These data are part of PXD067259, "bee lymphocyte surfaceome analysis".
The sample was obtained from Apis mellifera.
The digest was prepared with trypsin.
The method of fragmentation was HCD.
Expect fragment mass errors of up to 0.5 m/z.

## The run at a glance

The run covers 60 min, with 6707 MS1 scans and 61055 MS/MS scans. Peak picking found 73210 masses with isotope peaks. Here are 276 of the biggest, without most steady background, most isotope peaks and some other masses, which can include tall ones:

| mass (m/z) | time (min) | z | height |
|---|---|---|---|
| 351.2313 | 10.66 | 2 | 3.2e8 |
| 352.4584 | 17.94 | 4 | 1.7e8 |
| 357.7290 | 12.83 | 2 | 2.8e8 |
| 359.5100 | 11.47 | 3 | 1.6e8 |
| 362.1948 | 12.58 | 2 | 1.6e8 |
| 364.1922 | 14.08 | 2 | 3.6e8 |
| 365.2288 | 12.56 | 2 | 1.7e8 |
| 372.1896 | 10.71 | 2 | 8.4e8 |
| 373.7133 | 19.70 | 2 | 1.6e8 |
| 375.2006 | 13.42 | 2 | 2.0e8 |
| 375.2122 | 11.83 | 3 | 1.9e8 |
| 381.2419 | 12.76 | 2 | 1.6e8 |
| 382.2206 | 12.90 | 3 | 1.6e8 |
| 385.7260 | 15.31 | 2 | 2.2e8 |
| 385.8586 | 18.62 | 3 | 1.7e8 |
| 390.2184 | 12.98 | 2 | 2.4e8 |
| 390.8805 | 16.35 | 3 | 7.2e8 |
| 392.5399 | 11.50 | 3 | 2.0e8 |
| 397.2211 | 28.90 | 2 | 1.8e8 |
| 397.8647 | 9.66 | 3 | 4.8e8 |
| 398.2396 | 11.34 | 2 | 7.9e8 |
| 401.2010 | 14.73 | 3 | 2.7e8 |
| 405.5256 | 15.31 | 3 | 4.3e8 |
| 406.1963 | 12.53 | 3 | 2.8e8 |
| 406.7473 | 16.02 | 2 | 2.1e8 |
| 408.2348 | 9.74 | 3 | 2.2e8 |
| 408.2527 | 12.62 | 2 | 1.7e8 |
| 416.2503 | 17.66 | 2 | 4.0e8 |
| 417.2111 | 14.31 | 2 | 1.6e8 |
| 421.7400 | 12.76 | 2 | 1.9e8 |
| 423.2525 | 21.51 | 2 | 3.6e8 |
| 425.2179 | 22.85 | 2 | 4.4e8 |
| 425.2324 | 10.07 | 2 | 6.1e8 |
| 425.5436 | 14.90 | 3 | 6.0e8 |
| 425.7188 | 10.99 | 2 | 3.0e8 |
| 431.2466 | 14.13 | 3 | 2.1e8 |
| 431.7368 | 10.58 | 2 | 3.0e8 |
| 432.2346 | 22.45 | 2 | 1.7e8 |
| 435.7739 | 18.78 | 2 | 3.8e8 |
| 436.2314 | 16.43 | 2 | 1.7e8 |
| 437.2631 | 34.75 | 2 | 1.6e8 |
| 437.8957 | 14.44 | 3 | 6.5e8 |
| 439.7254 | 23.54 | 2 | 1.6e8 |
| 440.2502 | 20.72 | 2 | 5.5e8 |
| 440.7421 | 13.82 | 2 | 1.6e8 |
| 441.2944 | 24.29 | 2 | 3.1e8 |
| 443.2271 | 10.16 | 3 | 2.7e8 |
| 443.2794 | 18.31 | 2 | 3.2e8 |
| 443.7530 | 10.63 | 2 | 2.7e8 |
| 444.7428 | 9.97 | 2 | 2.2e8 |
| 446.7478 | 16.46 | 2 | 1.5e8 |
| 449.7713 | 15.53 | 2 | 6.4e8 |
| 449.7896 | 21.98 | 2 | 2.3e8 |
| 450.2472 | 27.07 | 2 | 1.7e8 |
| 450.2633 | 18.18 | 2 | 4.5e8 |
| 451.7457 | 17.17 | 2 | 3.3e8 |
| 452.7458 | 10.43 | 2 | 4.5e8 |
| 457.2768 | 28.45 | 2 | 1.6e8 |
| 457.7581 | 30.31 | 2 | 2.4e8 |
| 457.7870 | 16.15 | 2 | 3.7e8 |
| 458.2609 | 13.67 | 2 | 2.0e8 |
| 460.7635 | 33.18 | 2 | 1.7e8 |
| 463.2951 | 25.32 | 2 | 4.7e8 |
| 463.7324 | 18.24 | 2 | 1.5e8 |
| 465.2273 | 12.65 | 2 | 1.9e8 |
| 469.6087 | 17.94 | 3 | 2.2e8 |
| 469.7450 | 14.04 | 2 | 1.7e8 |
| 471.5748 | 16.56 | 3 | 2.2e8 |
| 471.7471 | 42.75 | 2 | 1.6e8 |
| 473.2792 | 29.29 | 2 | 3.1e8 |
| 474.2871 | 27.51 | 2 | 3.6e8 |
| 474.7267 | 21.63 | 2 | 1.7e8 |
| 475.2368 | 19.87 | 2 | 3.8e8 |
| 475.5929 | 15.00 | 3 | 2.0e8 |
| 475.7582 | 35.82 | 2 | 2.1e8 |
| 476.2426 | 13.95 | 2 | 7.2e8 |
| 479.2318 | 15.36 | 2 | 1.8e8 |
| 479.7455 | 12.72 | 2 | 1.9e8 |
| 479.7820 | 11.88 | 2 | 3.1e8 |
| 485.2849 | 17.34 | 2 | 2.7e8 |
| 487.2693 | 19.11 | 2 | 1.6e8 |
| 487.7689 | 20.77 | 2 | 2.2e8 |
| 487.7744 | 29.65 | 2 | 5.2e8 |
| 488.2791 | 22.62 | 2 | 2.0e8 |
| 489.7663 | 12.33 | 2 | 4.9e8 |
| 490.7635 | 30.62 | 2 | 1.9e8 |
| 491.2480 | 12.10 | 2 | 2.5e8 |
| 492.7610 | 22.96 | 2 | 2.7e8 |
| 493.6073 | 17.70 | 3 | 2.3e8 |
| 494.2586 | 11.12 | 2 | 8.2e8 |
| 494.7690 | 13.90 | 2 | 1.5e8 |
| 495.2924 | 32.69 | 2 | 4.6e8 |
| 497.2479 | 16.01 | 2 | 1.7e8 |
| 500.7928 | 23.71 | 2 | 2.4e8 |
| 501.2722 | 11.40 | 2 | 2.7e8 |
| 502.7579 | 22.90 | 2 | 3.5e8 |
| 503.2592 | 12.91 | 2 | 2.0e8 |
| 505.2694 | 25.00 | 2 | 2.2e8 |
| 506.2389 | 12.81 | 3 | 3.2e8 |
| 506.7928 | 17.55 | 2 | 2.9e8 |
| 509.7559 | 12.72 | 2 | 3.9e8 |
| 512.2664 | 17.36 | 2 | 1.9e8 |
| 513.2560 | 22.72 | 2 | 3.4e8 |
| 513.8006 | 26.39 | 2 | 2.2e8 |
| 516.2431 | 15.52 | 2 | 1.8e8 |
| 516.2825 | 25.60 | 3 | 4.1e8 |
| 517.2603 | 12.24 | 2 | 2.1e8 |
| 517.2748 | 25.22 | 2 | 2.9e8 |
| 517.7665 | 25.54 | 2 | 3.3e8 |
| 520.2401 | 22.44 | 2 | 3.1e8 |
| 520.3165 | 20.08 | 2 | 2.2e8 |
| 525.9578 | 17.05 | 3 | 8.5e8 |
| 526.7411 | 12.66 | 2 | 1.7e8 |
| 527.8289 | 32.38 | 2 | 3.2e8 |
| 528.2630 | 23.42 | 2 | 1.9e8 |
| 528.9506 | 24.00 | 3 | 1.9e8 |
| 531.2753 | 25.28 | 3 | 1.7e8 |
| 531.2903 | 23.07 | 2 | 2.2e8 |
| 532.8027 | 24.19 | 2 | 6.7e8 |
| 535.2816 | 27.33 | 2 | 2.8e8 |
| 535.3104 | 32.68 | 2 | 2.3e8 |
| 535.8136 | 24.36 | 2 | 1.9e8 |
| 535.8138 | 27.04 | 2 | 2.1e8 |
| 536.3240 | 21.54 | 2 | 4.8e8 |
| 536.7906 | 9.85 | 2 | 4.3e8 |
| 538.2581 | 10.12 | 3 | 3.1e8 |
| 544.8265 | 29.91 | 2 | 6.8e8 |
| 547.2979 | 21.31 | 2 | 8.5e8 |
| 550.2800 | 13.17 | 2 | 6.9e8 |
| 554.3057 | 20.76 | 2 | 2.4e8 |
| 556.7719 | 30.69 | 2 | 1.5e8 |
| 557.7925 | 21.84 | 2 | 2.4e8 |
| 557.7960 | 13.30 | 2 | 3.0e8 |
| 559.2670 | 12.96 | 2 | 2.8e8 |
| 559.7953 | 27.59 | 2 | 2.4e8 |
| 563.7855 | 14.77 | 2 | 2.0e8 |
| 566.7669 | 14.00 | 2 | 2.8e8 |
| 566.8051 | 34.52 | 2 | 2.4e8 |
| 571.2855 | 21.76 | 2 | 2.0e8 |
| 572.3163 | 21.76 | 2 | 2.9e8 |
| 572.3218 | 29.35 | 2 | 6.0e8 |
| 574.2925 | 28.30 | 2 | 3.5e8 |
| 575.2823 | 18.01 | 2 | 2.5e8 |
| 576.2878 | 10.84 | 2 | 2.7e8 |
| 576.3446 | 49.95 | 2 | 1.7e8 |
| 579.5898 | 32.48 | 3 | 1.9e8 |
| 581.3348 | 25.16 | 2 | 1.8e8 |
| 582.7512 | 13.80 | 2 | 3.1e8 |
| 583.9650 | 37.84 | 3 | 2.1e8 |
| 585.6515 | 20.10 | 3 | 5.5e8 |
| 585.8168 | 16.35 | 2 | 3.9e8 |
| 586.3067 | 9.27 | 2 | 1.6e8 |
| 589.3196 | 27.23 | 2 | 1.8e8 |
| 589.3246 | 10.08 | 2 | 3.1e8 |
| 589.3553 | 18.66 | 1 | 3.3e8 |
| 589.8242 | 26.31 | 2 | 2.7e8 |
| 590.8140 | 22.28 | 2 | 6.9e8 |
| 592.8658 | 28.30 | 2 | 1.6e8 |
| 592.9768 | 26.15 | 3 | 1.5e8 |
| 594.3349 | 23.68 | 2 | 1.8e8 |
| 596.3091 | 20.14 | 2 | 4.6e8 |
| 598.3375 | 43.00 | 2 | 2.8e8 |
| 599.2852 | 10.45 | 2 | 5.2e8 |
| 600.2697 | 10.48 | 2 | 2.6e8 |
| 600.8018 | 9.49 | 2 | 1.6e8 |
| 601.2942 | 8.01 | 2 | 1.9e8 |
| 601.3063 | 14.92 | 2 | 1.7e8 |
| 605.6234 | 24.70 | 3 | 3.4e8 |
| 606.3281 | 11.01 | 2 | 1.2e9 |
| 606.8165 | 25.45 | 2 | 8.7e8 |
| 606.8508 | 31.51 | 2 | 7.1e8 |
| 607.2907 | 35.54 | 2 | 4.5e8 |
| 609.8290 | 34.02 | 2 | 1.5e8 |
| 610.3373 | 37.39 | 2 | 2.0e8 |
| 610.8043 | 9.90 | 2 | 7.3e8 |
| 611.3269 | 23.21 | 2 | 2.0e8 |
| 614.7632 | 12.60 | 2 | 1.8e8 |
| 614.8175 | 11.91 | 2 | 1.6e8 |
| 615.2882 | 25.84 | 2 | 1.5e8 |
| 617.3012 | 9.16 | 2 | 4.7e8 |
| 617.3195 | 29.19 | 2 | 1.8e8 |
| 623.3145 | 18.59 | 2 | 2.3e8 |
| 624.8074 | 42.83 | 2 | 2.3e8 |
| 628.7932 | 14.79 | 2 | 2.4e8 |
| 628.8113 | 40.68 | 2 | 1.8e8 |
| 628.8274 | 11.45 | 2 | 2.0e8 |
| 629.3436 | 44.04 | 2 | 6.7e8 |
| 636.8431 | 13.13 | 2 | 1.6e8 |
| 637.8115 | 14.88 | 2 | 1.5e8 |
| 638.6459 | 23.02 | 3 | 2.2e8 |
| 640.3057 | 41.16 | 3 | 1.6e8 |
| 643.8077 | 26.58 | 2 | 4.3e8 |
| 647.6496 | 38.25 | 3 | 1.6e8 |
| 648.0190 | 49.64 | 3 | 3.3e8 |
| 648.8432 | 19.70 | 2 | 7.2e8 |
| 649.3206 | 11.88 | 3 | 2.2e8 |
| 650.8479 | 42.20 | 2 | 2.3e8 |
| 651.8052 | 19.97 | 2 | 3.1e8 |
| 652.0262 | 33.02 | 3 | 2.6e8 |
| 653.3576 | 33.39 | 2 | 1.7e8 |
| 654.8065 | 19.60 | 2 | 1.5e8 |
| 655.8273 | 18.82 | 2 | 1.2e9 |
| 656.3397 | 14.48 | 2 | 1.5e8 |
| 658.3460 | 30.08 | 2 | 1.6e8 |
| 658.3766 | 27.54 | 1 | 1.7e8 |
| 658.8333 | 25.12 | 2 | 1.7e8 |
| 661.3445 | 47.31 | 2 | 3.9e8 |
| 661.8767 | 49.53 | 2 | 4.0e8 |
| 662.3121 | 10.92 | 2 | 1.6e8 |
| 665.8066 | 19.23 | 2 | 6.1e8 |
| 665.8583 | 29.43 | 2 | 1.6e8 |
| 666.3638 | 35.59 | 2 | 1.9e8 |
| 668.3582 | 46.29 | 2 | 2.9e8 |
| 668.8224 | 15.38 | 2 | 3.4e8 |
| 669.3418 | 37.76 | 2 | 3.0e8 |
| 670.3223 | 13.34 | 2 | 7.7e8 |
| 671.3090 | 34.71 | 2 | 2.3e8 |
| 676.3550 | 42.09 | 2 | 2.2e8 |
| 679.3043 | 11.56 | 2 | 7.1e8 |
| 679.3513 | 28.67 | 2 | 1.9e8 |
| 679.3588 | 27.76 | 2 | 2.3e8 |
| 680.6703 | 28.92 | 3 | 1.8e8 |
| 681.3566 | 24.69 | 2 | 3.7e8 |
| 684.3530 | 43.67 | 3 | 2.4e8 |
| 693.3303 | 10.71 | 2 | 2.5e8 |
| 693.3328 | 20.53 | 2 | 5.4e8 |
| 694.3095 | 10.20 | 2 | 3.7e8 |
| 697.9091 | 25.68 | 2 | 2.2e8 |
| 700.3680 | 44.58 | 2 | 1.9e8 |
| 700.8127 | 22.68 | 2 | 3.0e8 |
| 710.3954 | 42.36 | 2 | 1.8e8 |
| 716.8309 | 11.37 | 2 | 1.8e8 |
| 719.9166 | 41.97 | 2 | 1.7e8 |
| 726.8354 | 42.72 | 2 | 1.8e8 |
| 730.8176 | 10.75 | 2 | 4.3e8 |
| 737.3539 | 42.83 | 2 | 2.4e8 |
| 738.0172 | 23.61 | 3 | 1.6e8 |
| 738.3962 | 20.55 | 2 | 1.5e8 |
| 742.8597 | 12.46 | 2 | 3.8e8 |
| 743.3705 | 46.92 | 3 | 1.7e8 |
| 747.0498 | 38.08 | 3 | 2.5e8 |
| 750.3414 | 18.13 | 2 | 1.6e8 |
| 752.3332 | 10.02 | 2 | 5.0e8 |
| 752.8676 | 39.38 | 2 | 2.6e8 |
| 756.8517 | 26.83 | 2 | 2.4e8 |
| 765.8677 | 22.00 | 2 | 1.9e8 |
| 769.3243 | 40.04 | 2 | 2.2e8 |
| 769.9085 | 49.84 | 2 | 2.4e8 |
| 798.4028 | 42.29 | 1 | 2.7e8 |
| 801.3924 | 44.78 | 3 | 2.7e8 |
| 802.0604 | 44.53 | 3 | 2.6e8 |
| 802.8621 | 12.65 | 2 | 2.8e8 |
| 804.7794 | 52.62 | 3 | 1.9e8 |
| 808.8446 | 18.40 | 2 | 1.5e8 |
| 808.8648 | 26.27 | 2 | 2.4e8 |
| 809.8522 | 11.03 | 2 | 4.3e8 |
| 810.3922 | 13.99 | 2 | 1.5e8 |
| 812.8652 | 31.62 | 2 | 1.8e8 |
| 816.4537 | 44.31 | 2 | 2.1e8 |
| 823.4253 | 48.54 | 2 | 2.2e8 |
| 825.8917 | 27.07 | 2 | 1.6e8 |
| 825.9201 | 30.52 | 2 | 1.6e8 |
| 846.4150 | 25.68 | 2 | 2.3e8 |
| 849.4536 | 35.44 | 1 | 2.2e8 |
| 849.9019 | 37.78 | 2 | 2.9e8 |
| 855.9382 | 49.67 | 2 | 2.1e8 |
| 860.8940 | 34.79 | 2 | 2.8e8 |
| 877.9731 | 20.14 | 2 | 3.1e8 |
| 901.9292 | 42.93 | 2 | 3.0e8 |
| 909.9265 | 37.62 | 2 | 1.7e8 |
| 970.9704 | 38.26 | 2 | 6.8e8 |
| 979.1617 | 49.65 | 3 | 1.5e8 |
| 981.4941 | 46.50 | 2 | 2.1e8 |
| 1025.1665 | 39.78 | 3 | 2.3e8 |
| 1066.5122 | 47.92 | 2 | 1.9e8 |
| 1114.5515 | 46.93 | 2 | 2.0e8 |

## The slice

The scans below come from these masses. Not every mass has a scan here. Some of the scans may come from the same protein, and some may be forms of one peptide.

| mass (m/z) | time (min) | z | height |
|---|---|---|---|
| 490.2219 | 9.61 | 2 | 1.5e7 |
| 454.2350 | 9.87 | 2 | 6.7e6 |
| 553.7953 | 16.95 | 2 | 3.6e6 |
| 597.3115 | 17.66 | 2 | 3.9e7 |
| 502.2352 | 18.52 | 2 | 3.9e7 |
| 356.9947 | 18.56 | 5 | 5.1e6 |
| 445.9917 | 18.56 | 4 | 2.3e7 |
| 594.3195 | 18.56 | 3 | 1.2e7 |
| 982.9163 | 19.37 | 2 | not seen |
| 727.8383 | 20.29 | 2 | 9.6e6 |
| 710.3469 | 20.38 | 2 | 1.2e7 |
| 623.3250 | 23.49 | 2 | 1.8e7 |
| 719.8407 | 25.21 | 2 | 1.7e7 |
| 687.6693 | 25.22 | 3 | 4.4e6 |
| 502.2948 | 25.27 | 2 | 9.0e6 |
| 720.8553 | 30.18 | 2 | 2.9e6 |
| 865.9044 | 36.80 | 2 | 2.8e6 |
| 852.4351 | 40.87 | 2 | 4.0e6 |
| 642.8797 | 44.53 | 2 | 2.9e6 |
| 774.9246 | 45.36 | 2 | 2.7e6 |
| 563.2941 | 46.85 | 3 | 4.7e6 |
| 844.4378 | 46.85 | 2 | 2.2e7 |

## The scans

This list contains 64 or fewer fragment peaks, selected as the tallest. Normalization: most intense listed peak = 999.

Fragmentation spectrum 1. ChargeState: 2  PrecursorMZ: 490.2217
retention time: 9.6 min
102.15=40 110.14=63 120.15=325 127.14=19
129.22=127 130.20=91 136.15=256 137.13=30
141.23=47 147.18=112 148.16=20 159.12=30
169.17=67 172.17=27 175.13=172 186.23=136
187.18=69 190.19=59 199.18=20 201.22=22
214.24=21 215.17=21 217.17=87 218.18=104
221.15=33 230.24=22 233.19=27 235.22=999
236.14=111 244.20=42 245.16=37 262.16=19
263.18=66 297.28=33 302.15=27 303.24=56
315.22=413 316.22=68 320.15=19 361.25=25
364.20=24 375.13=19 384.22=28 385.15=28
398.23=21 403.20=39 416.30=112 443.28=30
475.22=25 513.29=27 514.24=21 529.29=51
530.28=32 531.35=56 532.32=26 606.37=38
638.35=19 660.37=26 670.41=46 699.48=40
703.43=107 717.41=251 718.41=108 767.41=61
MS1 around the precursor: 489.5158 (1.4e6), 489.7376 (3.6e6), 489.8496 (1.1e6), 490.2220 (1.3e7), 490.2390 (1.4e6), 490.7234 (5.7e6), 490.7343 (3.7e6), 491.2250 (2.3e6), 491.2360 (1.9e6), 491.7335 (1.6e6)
Call: DFGEDTPAK
How sure: near certain
Peak labels:
ion	m/z
imm. F	120.15
y1-H2O	129.22
y1	147.18
y2-NH3	201.22
y2	218.18
a2	235.22
b2	263.18
y3-H2O	297.28
b3-H2O	302.15
y3	315.22
b3	320.15
y4-H2O	398.23
y4	416.30
y5-H2O	513.29
y5	531.35
y5+i	532.32
y6	660.37
y7-H2O	699.48
y7	717.41
y7+i	718.41

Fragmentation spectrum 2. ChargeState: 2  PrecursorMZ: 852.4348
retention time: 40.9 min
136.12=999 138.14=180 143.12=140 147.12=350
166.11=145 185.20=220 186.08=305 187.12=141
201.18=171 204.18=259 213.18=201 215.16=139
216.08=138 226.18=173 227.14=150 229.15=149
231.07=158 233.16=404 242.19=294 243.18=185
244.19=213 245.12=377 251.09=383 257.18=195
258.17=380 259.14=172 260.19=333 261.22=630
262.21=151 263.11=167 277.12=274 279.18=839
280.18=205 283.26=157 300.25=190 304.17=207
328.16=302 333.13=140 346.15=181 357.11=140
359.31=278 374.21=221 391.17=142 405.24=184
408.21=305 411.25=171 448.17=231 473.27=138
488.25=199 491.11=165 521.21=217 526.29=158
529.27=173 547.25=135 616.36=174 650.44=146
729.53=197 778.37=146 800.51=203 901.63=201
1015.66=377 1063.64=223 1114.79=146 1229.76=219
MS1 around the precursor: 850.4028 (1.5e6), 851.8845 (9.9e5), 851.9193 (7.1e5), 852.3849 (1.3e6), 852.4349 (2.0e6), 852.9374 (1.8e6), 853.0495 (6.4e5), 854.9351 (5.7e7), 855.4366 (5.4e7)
Call: AAGGAM[Oxidation]DVNTALQEVLK
How sure: near certain
Peak labels:
ion	m/z
b2	143.12
y1	147.12
a4	229.15
y2-H2O	242.19
b4	257.18
y2	260.19
a5	300.25
b5	328.16
y3	359.31
y4	488.25
y5	616.36
y6	729.53
y7	800.51
y8	901.63
y9	1015.66
y10	1114.79
y11	1229.76

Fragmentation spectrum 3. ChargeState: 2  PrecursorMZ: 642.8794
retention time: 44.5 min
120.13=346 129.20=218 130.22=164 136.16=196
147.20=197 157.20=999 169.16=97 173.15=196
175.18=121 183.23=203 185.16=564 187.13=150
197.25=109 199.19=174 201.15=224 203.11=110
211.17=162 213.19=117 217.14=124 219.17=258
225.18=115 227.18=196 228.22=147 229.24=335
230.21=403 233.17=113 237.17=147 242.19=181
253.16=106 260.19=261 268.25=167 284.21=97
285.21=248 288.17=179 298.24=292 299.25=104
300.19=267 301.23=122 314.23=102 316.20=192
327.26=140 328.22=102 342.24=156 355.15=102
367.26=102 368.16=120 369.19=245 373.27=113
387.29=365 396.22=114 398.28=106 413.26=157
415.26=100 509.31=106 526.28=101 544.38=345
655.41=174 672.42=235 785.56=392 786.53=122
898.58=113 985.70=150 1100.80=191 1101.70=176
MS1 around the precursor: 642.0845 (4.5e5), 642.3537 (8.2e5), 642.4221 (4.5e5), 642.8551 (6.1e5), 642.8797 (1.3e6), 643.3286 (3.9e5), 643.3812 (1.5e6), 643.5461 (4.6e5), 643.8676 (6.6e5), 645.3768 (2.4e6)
Call: ALDSLLQGNLLK
How sure: near certain
Peak labels:
ion	m/z
y1-H2O	129.20
y1	147.20
a2	157.20
b2	185.16
y2-H2O	242.19
y2	260.19
b3	300.19
b4-H2O	369.19
y3	373.27
b4	387.29
y5-H2O	526.28
y5	544.38
y6-NH3	655.41
y6	672.42
y7	785.56
y7+i	786.53
y8	898.58
y9	985.70
y10	1100.80

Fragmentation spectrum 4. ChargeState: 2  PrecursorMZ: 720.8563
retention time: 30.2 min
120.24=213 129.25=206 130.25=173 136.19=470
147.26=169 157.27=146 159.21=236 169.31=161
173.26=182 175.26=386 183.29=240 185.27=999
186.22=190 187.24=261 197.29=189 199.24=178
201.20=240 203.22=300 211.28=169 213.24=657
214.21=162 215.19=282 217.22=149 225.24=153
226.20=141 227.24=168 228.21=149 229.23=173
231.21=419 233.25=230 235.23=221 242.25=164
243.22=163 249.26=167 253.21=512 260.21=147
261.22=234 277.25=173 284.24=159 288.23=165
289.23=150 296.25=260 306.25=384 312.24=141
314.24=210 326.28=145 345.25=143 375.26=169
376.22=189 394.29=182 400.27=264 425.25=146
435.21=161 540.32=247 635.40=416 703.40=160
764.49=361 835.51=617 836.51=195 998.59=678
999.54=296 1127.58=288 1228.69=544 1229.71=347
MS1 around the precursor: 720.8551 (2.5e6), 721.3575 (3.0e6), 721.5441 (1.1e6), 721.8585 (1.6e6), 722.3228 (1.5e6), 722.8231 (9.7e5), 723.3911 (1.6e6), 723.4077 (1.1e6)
Call: VLTEYAESIEMR
How sure: near certain
Peak labels:
ion	m/z
imm. Y	136.19
y1-H2O	157.27
y1	175.26
a2	185.27
b2	213.24
y2-H2O	288.23
b3-H2O	296.25
y2	306.25
b3	314.24
b4-H2O	425.25
y3	435.21
y5	635.40
y6	764.49
y7	835.51
y7+i	836.51
y8	998.59
y8+i	999.54
y9	1127.58
y10	1228.69
y10+i	1229.71

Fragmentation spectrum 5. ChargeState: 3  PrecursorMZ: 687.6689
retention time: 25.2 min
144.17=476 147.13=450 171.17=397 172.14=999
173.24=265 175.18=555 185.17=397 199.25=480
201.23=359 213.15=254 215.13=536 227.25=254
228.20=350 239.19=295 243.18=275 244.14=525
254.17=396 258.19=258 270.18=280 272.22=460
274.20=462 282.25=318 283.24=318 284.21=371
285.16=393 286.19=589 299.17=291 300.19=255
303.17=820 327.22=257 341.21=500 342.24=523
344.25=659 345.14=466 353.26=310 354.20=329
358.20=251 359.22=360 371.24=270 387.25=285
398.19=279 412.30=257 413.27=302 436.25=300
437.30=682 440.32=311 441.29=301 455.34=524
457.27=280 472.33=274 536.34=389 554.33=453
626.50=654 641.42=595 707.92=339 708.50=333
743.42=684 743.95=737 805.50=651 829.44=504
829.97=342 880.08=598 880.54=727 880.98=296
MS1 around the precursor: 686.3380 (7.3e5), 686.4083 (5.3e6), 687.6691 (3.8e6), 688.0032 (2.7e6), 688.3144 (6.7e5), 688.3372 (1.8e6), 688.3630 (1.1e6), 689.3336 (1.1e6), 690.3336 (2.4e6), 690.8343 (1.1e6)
Call: NGMTGDAYGGLNIRPGQPSR
How sure: near certain
Peak labels:
ion	m/z
a2	144.17
b2	172.14
y1	175.18
b3	303.17
y3	359.22
b4-NH3	387.25
y13(3+)	472.33
y12(2+)	626.50
y6	641.42
y13(2+)	707.92
y14(2+)	743.42
y16(2+)	829.44
y17(2+)	880.08

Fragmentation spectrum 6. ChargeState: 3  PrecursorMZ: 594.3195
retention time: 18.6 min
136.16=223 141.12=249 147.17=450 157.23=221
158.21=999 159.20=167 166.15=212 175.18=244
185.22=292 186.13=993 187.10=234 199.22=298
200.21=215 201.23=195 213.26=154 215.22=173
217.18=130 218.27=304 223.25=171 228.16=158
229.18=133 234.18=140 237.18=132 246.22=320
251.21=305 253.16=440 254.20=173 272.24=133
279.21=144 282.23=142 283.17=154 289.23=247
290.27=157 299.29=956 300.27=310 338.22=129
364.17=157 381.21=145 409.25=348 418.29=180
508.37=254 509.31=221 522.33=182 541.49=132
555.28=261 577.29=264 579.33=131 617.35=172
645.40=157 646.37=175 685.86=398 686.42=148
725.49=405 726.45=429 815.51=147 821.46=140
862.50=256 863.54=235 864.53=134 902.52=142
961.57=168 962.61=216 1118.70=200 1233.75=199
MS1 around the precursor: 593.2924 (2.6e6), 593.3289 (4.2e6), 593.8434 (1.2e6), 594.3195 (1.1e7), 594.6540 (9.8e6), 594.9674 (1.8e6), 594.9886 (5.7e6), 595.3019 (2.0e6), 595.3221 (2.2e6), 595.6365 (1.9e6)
Call: NALIHDGVVHGLHEAAK
How sure: near certain
Peak labels:
ion	m/z
y1	147.17
a2	158.21
b2	186.13
y2	218.27
y3-NH3	272.24
b3-NH3	282.23
y3	289.23
b3	299.29
y4	418.29
y5	555.28
b6-H2O	646.37
y7	725.49
y8	862.50
y9	961.57

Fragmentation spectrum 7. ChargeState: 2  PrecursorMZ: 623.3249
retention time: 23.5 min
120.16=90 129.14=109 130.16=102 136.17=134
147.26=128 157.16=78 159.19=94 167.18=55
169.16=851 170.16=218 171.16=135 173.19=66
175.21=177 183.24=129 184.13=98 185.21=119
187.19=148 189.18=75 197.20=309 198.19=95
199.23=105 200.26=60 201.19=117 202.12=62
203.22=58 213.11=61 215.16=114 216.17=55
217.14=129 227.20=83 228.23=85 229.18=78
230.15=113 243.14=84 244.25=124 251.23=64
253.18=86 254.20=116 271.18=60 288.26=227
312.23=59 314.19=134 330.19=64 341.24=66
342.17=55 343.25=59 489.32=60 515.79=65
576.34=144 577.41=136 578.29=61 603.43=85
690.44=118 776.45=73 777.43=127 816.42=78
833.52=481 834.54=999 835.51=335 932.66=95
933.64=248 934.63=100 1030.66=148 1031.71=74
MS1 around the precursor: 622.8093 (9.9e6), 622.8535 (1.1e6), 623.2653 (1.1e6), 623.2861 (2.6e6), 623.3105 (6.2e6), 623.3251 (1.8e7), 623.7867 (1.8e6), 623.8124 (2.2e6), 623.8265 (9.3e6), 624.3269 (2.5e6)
Call: TDPVGSLSSNLR
How sure: near certain
Peak labels:
ion	m/z
y1-H2O	157.16
y1	175.21
a2	189.18
b2	217.14
y2-NH3	271.18
y2	288.26
b3	314.19
y4	489.32
y5	576.34
y7	776.45
y8	833.52
y9	932.66

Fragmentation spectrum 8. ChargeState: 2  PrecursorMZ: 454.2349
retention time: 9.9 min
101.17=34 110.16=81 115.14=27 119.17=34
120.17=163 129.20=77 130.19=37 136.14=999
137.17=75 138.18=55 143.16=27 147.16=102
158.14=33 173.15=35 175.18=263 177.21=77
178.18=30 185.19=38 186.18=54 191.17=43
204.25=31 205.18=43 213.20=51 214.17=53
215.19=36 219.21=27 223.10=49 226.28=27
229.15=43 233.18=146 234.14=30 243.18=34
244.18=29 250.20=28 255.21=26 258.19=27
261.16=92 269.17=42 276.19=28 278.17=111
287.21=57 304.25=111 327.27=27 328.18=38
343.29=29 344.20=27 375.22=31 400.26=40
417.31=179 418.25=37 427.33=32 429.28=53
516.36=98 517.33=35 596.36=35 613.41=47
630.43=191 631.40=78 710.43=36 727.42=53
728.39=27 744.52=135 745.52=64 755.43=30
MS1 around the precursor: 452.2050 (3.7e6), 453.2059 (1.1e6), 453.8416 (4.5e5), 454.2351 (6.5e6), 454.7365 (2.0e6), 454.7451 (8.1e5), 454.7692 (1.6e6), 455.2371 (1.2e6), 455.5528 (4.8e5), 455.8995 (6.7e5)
Call: YNNVIER
How sure: near certain
Peak labels:
ion	m/z
y1-NH3	158.14
y1	175.18
a2	250.20
b2-NH3	261.16
b2	278.17
y2-NH3	287.21
y2	304.25
b3-NH3	375.22
y3-NH3	400.26
y3	417.31
y3+i	418.25
y4	516.36
y4+i	517.33
y5-NH3	613.41
y5	630.43
y5+i	631.40
y6-NH3	727.42
y6-NH3+i	728.39
y6	744.52
y6+i	745.52

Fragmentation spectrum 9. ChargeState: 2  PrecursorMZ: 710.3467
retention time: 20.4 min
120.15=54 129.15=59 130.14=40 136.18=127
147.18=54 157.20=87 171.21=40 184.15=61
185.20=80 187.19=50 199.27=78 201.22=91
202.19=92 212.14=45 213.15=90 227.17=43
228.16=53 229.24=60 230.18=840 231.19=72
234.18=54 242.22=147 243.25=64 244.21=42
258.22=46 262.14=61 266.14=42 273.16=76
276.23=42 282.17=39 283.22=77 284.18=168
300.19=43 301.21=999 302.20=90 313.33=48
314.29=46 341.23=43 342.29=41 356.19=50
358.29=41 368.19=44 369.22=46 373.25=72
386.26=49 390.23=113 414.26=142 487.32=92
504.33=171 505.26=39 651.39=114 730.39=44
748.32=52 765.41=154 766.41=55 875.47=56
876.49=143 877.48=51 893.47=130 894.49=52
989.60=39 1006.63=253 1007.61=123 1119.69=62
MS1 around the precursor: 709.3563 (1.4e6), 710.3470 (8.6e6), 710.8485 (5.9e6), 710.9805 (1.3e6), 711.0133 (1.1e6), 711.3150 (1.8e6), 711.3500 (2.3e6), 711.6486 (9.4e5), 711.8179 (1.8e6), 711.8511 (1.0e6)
Call: NDAIIQNFNNEK
How sure: near certain
Peak labels:
ion	m/z
imm. F	120.15
y1-H2O	129.15
y1	147.18
a2	202.19
b2-H2O	212.14
b2-NH3	213.15
b2	230.18
y2-H2O	258.22
a3	273.16
y2	276.23
b3-H2O	283.22
b3-NH3	284.18
b3	301.21
y3-NH3	373.25
a4	386.26
y3	390.23
b4	414.26
y4-NH3	487.32
y4	504.33
y4+i	505.26
y5	651.39
y6-NH3	748.32
y6	765.41
y6+i	766.41
y7-H2O	875.47
y7-NH3	876.49
y7-NH3+i	877.48
y7	893.47
y7+i	894.49
y8-NH3	989.60
y8	1006.63
y8+i	1007.61
y9	1119.69

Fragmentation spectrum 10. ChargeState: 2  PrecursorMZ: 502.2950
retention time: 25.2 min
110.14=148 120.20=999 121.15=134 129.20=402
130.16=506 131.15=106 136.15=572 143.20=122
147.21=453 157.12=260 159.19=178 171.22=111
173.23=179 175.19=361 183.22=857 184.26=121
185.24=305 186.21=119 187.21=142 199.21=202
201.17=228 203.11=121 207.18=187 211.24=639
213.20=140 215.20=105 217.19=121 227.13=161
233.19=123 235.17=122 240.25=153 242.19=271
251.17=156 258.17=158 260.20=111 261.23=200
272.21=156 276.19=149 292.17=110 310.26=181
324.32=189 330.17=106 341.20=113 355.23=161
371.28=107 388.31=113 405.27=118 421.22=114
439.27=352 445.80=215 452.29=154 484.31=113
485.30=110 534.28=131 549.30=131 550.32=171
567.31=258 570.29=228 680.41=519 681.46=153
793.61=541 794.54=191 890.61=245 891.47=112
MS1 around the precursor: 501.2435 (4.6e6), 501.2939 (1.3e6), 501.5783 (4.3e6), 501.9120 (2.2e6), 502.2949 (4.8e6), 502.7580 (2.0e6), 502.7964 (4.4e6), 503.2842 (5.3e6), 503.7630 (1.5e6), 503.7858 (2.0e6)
Call: LPLIQYEK
How sure: near certain
Peak labels:
ion	m/z
y1-H2O	129.20
y1-NH3	130.16
imm. Y	136.15
y1	147.21
a2	183.22
b2	211.24
y2	276.19
b3	324.32
y3	439.27
y7(2+)	445.80
y4-H2O	549.30
y4-NH3	550.32
y4	567.31
y5	680.41
y5+i	681.46
y6	793.61
y6+i	794.54
y7	890.61
y7+i	891.47

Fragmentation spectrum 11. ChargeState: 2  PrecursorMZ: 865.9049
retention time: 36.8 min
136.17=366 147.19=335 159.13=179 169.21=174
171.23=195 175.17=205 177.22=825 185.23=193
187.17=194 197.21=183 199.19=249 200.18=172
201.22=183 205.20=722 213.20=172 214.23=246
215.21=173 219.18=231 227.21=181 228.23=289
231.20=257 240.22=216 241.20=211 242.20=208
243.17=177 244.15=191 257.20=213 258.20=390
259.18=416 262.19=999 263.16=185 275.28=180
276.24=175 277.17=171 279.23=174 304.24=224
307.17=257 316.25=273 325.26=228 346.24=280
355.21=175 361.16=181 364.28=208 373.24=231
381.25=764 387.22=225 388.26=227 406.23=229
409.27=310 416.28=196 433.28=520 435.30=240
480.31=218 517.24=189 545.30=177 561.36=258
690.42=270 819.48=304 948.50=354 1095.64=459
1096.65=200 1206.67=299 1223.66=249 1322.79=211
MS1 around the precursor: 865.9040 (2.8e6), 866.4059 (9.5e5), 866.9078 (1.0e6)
Call: GFGFVQFEEEQSAQK
How sure: near certain
Peak labels:
ion	m/z
y1	147.19
a2	177.22
b2-H2O	187.17
b2	205.20
b3-H2O	244.15
y2-H2O	257.20
y2-NH3	258.20
b3	262.19
y2	275.28
y3	346.24
a4	381.25
b4	409.27
y4-NH3	416.28
y4	433.28
a5	480.31
y5	561.36
y6	690.42
y7	819.48
y8	948.50
y9	1095.64
y9+i	1096.65
y10	1223.66
y11	1322.79

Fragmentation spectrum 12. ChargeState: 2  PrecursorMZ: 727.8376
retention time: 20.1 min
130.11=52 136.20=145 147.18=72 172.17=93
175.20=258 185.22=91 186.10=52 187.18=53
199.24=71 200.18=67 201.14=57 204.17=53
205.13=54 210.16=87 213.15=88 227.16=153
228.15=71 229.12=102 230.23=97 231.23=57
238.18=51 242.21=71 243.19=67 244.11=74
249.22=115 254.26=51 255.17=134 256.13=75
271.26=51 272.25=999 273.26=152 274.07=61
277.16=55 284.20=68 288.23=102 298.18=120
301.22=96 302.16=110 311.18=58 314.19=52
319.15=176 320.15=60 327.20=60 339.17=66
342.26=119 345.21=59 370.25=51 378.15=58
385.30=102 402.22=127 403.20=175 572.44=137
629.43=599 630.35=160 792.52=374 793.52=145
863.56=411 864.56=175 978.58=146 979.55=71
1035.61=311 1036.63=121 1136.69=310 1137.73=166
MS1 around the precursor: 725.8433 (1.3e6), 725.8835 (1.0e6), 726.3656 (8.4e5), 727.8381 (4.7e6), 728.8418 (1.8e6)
Call: NGM[Oxidation]TGDAYGGLNIR
How sure: near certain
Peak labels:
ion	m/z
imm. Y	136.20
b2	172.17
y1	175.20
y2-NH3	271.26
y2	288.23
b3-H2O	301.22
b3-NH3	302.16
b3	319.15
y3-NH3	385.30
b4-H2O or y3	402.22
b4-NH3	403.20
y5	572.44
y6	629.43
y6+i	630.35
y7	792.52
y7+i	793.52
y8	863.56
y8+i	864.56
y9	978.58
y9+i	979.55
y10	1035.61
y10+i	1036.63
y11	1136.69
y11+i	1137.73

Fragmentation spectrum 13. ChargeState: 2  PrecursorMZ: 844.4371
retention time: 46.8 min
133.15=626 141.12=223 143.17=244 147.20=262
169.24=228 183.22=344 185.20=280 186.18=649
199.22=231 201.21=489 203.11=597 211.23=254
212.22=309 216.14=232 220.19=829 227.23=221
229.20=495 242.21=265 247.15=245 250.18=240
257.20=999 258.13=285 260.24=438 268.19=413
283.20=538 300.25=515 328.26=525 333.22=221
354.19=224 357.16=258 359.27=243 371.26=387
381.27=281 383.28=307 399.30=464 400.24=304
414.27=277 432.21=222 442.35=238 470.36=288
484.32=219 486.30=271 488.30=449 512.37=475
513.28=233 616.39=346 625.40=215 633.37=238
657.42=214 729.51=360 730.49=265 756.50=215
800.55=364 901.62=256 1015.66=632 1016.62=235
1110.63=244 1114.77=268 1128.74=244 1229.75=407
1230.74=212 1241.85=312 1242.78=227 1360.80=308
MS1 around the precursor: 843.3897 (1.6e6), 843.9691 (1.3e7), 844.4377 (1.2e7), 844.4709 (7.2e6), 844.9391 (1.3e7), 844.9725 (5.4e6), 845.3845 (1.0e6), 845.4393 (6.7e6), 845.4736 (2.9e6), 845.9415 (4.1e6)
Against scan 2, the neutral mass is about 16.00 Da lighter. Recurring here: scan 2's y4, y5, y6, y7, y8, y9, y10 and y11.
Call: AAGGAMDVNTALQEVLK
How sure: near certain
Peak labels:
ion	m/z
b2	143.17
y1	147.20
a4	229.20
y2-H2O	242.21
b4	257.20
y2	260.24
a5	300.25
b5	328.26
y3	359.27
y4-H2O	470.36
y4	488.30
y5	616.39
y6	729.51
y7	800.55
y8	901.62
y9	1015.66
y9+i	1016.62
y10	1114.77
y11	1229.75
y11+i	1230.74
y12	1360.80

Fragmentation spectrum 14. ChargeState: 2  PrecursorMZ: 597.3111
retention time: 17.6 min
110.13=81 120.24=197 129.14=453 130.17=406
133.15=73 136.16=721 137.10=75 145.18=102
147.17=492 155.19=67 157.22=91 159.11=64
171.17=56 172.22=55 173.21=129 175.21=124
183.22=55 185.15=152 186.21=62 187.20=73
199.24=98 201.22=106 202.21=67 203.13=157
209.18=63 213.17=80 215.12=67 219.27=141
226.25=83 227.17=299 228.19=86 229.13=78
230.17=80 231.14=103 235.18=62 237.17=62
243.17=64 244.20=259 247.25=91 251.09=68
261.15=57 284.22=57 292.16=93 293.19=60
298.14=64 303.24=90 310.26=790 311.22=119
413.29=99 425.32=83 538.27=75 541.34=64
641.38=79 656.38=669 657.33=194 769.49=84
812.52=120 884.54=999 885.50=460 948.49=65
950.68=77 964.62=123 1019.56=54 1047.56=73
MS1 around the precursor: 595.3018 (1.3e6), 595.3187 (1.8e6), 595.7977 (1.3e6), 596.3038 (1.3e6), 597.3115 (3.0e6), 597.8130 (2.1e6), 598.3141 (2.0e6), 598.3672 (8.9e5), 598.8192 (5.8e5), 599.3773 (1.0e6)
Call: SRPSLDIDYK
How sure: near certain
Peak labels:
ion	m/z
y1-H2O	129.14
imm. Y	136.16
y1	147.17
b2-H2O	226.25
b2-NH3	227.17
b2	244.20
y2-H2O	292.16
y2	310.26
y3	425.32
y4	538.27
b5	541.34
b6	656.38
b6+i	657.33
b7	769.49
b8	884.54
b8+i	885.50
a9	1019.56
b9	1047.56

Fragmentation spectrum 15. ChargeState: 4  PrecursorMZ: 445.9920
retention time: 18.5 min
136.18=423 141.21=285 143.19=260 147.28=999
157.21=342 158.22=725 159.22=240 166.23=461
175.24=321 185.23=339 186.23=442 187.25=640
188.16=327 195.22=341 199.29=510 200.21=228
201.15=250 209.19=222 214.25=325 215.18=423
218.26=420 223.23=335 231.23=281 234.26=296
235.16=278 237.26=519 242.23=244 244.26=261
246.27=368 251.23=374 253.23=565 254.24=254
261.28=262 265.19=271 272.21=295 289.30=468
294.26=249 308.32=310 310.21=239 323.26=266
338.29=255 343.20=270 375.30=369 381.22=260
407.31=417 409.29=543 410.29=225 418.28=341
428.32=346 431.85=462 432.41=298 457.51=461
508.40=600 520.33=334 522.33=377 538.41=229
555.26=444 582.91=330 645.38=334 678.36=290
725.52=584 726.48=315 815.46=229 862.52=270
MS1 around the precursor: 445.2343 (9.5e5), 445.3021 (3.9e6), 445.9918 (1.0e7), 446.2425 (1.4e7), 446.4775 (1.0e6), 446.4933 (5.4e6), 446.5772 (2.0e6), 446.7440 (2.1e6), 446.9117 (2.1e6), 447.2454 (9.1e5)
The same neutral mass as scan 6, at another charge and at about the same time. Shared peaks include that scan's b2, y1, y2, y3, y4, y5, y7 and y8.
Call: NALIHDGVVHGLHEAAK
How sure: near certain
Peak labels:
ion	m/z
y1	147.28
a2	158.22
b2	186.23
y2	218.26
y3-NH3	272.21
y3	289.30
y4	418.28
y8(2+)	431.85
y5-NH3	538.41
y5	555.26
y7	725.52
y7+i	726.48
y8	862.52

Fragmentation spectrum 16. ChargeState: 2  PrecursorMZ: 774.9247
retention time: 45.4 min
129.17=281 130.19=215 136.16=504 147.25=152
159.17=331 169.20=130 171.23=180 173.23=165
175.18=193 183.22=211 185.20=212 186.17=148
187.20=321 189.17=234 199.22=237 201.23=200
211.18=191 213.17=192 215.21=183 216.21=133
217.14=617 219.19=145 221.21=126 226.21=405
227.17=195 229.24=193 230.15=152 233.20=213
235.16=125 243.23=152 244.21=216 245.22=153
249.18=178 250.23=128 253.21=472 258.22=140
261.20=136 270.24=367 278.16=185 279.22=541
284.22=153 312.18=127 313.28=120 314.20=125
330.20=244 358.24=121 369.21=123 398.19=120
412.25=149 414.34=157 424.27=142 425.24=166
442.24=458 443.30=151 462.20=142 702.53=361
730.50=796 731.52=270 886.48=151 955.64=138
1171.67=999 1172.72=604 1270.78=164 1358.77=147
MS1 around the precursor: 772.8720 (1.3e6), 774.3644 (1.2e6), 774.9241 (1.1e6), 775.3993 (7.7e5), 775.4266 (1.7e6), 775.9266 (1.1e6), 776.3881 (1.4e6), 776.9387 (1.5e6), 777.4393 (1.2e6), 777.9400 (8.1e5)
Call: LRPLSYPQTDVFL
How sure: near certain
Peak labels:
ion	m/z
imm. Y	136.16
b2-NH3	253.21
y2-H2O	261.20
b2	270.24
y2	279.22
b6	730.50
b6+i	731.52
b8	955.64
b10	1171.67
b10+i	1172.72
b11	1270.78

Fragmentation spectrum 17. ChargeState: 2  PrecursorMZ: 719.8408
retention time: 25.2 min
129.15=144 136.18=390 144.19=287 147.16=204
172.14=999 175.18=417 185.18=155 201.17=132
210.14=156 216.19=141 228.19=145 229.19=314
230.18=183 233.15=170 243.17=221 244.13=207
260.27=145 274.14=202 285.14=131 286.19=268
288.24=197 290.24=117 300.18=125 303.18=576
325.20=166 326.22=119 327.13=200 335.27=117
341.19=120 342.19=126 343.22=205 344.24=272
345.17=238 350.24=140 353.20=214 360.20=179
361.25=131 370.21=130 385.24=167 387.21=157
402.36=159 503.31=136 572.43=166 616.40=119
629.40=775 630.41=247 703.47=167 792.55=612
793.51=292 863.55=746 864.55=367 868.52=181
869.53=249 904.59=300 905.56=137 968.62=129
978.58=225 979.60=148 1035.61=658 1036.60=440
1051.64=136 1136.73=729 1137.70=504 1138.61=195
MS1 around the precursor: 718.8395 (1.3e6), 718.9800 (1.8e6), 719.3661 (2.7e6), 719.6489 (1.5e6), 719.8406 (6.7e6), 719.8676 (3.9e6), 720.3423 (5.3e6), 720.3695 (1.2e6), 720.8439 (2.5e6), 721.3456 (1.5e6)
Compared with scan 12, the neutral mass is about 15.99 Da lighter. The peaks in common include that scan's y2, y5, y6, y7, y8, y9, y10 and y11. Shifted by that mass: scan 12's b3 to 303.18.
Call: NGMTGDAYGGLNIR
How sure: near certain
Peak labels:
ion	m/z
imm. Y	136.18
a2	144.19
b2	172.14
y1	175.18
b3-H2O	285.14
b3-NH3	286.19
y2	288.24
b3	303.18
b4-NH3	387.21
y3	402.36
y5	572.43
y6	629.40
y6+i	630.41
y7	792.55
y7+i	793.51
y8	863.55
y8+i	864.55
y9	978.58
y9+i	979.60
y10	1035.61
y10+i	1036.60
y11	1136.73
y11+i	1137.70

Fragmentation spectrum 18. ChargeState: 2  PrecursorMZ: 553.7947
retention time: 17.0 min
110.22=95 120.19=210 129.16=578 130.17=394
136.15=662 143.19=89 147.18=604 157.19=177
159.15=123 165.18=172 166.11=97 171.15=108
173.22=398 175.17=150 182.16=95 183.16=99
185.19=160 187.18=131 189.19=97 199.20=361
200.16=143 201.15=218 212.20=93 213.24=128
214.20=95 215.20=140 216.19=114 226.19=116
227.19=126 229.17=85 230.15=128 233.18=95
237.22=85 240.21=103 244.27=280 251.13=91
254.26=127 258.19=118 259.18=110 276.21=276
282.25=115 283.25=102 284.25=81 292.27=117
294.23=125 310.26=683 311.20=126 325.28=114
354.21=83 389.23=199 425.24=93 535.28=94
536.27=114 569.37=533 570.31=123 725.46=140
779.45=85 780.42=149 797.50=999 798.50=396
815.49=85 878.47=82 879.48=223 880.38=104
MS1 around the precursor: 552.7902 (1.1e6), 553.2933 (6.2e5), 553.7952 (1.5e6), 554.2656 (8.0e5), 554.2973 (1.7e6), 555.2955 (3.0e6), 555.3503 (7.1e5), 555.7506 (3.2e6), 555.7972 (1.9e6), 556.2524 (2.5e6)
Against scan 14, the neutral mass is about 87.03 Da lighter. Shared peaks include that scan's y1, y2 and y3. Moved by the same mass: that scan's b6 to 569.37 (b5 here), b8 to 797.50 (b7 here).
Call: RPSLDIDYK
How sure: near certain
Peak labels:
ion	m/z
a1	129.16
imm. Y	136.15
y1	147.18
a2	226.19
b2-NH3	237.22
b2	254.26
y2-H2O	292.27
y2	310.26
y3	425.24
b5	569.37
b5+i	570.31
b7-H2O	779.45
b7-NH3	780.42
b7	797.50
b7+i	798.50

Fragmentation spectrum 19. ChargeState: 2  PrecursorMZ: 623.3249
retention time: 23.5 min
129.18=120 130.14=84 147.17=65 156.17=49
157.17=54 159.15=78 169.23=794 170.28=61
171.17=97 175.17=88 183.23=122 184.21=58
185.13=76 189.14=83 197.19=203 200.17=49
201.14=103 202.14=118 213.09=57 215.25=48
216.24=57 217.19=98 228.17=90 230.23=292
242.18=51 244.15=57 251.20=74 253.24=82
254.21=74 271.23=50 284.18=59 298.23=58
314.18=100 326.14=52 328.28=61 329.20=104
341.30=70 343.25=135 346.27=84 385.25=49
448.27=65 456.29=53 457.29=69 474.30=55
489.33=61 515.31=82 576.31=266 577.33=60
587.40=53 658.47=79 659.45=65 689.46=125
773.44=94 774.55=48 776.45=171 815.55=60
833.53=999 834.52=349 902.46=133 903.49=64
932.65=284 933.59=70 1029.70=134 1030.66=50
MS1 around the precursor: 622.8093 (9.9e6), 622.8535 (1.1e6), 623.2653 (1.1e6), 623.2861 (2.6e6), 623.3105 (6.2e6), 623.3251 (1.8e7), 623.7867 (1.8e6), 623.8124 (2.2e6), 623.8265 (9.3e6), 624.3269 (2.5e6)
The same precursor as scan 7 and at about the same time. Shared peaks include that scan's b2, b3, y1, y4, y5, y7, y8 and y9.
Call: TDPVGSLSSNLR
How sure: near certain
Peak labels:
ion	m/z
y1-H2O	157.17
y1	175.17
a2	189.14
b2	217.19
y2-NH3	271.23
b3	314.18
y4	489.33
y10(2+)	515.31
y5	576.31
y5+i	577.33
y6	689.46
y7	776.45
y8-H2O	815.55
y8	833.53
y8+i	834.52
y9	932.65
y9+i	933.59
y10	1029.70
y10+i	1030.66

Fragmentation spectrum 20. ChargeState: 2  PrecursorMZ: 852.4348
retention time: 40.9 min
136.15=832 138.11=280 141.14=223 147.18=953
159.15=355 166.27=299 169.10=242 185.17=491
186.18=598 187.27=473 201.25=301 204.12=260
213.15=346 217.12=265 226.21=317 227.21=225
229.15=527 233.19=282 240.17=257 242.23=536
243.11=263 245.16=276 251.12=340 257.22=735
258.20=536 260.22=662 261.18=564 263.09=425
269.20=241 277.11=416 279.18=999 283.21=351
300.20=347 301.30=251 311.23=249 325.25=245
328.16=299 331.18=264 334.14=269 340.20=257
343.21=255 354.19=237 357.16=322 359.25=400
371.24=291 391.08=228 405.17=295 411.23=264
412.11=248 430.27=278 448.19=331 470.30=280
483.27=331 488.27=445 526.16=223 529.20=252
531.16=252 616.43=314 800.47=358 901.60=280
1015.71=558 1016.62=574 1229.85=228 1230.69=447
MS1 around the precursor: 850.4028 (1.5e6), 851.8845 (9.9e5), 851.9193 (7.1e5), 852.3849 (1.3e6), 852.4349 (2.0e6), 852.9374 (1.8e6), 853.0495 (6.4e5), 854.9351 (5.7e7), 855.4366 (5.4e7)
Same precursor as scan 2 and at about the same time. Shared peaks include scan 2's y1, y2, y3, y4, y5, y7, y8 and y9.
Call: AAGGAM[Oxidation]DVNTALQEVLK
How sure: near certain
Peak labels:
ion	m/z
y1	147.18
a4	229.15
y2-H2O	242.23
b4	257.22
y2	260.22
a5	300.20
b5	328.16
y3	359.25
y4-H2O	470.30
y4	488.27
y5	616.43
y7	800.47
y8	901.60
y9	1015.71

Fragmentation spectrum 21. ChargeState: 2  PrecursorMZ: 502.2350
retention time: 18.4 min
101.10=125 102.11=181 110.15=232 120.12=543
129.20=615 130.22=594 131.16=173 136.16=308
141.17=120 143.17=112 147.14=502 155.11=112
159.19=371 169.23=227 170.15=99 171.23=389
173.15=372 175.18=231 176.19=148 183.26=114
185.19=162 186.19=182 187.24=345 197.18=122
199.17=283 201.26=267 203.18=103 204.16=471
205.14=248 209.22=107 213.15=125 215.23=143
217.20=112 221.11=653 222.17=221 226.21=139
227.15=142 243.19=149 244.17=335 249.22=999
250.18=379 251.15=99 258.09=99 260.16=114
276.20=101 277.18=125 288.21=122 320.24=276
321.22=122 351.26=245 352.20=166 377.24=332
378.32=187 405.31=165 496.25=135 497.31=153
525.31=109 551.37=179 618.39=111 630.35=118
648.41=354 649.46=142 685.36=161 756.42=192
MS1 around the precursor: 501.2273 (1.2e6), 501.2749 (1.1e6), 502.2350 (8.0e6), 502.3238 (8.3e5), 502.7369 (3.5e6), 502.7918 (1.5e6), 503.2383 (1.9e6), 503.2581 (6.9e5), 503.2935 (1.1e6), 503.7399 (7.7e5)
Call: [Gln->pyro-Glu]-QHAGFEFGK
How sure: near certain
Peak labels:
ion	m/z
imm. H	110.15
imm. F	120.12
y1-H2O	129.20
y1	147.14
y2-H2O	186.19
y2	204.16
a2	221.11
b2	249.22
b3	320.24
y3	351.26
b4	377.24

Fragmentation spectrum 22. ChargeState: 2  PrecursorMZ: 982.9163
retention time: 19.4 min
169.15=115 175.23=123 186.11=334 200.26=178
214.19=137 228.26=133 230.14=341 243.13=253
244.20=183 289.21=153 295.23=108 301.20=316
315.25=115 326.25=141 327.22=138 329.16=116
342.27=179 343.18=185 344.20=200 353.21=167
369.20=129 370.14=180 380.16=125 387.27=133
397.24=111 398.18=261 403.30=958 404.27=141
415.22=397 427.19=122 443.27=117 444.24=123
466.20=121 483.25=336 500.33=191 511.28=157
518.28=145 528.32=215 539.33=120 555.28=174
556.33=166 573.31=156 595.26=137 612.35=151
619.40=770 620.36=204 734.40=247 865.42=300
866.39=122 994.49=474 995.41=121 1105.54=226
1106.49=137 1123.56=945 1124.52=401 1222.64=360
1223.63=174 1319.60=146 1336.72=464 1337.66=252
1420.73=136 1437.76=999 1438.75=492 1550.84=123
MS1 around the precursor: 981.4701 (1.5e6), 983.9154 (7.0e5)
Call: ANDNITNVEEMDTDNGGR
How sure: near certain
Peak labels:
ion	m/z
b2-NH3	169.15
y1	175.23
b2	186.11
y2-H2O	214.19
y3	289.21
b3	301.20
a4	387.27
b4-H2O	397.24
b4-NH3	398.18
y4	403.30
y4+i	404.27
b4	415.22
a5 or y5-H2O	500.33
b5-NH3	511.28
y5	518.28
b5	528.32
b6-NH3	612.35
y6	619.40
y6+i	620.36
y7	734.40
y8	865.42
y8+i	866.39
y9	994.49
y9+i	995.41
y10-H2O	1105.54
y10	1123.56
y10+i	1124.52
y11	1222.64
y11+i	1223.63
y12-NH3	1319.60
y12	1336.72
y12+i	1337.66
y13	1437.76
y13+i	1438.75
y14	1550.84

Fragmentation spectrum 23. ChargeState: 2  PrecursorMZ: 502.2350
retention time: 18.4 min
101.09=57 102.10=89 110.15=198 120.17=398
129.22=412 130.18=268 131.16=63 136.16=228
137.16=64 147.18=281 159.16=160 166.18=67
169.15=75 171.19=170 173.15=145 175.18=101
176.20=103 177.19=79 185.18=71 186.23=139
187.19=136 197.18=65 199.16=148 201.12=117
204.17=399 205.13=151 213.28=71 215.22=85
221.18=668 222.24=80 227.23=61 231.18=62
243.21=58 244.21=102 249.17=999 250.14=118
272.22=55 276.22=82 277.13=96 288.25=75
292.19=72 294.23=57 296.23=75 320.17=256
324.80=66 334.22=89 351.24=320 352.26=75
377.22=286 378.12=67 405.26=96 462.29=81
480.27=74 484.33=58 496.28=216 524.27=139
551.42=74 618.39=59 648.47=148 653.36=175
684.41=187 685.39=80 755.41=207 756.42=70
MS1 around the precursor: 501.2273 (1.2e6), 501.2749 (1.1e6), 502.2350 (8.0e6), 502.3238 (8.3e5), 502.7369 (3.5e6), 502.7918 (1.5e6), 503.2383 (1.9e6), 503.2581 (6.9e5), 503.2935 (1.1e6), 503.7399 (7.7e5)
The same precursor as scan 21 and at about the same time. Recurring here: scan 21's b2, b3, b4, y1, y2 and y3.
Call: [Gln->pyro-Glu]-QHAGFEFGK
How sure: near certain
Peak labels:
ion	m/z
imm. H	110.15
imm. F	120.17
y1-H2O	129.22
y1	147.18
y2-H2O	186.23
y2	204.17
a2	221.18
b2-H2O	231.18
b2	249.17
a3	292.19
b3	320.17
y3-NH3	334.22
y3	351.24
y3+i	352.26
b4	377.22
b4+i	378.12
y4-H2O	462.29
y4	480.27
a5	496.28
b5	524.27
b6	653.36
y6	684.41
y6+i	685.39
y7	755.41
y7+i	756.42

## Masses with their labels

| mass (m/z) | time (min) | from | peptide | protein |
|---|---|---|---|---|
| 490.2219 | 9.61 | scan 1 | DFGEDTPAK | 40S ribosomal protein S12 (A0A7M7GNL4) |
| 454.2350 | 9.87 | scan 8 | YNNVIER | Transmembrane protein 53-A (A0A7M7H1E8) |
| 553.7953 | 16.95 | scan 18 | RPSLDIDYK | Hymenoptaecin (Q10416) |
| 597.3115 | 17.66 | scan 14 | SRPSLDIDYK | Hymenoptaecin (Q10416) |
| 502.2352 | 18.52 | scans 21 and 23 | [Gln->pyro-Glu]-QHAGFEFGK | Hymenoptaecin (Q10416) |
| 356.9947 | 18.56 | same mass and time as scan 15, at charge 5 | NALIHDGVVHGLHEAAK | 40S ribosomal protein S12 (A0A7M7GNL4) |
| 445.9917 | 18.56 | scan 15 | NALIHDGVVHGLHEAAK | 40S ribosomal protein S12 (A0A7M7GNL4) |
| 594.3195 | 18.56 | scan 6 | NALIHDGVVHGLHEAAK | 40S ribosomal protein S12 (A0A7M7GNL4) |
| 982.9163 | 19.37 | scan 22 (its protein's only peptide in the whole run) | ANDNITNVEEMDTDNGGR | Protein LLP homolog (A0A7M7GA22) (rests on one peptide) |
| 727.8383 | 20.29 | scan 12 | NGM[Oxidation]TGDAYGGLNIR | Hymenoptaecin (Q10416) |
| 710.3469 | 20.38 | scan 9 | NDAIIQNFNNEK | Transmembrane protein 53-A (A0A7M7H1E8) |
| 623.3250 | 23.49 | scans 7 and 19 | TDPVGSLSSNLR | Transmembrane protein 53-A (A0A7M7H1E8) |
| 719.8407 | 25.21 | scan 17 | NGMTGDAYGGLNIR | Hymenoptaecin (Q10416) |
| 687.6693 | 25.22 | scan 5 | NGMTGDAYGGLNIRPGQPSR | Hymenoptaecin (Q10416) |
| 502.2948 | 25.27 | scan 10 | LPLIQYEK | Transmembrane protein 53-A (A0A7M7H1E8) |
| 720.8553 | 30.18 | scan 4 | VLTEYAESIEMR | Transcription initiation factor TFIID subunit 1 isoform X1 (A0A7M7R7F4) |
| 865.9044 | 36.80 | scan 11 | GFGFVQFEEEQSAQK | Transcription initiation factor TFIID subunit 1 isoform X1 (A0A7M7R7F4) |
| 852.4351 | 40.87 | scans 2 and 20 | AAGGAM[Oxidation]DVNTALQEVLK | 40S ribosomal protein S12 (A0A7M7GNL4) |
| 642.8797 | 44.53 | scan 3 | ALDSLLQGNLLK | Transcription initiation factor TFIID subunit 1 isoform X1 (A0A7M7R7F4) |
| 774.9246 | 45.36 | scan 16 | LRPLSYPQTDVFL | Cdc42 homolog (A0A7M7MW98) |
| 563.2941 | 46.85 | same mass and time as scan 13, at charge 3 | AAGGAMDVNTALQEVLK | 40S ribosomal protein S12 (A0A7M7GNL4) |
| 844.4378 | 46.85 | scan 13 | AAGGAMDVNTALQEVLK | 40S ribosomal protein S12 (A0A7M7GNL4) |

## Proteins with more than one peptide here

- Scans 1, 2, 6, 13, 15 and 20: 3 peptides of 40S ribosomal protein S12 (LOC552266, A0A7M7GNL4). These scans cover residues 14-47 and 120-128 of its 141 residues.
- Scans 3, 4 and 11: 3 peptides of Transcription initiation factor TFIID subunit 1 isoform X1 (551309, A0A7M7R7F4). These scans cover residues 49-63, 366-377 and 610-621 of its 645 residues.
- Scans 5, 12, 14, 17, 18, 21 and 23: 5 peptides of Hymenoptaecin (Q10416). These scans cover residues 52-61 and 68-96 of its 129 residues.
- Scans 7, 8, 9, 10 and 19: 4 peptides of Transmembrane protein 53-A (552562, A0A7M7H1E8). These scans cover residues 60-71, 166-172, 248-259 and 303-310 of its 316 residues.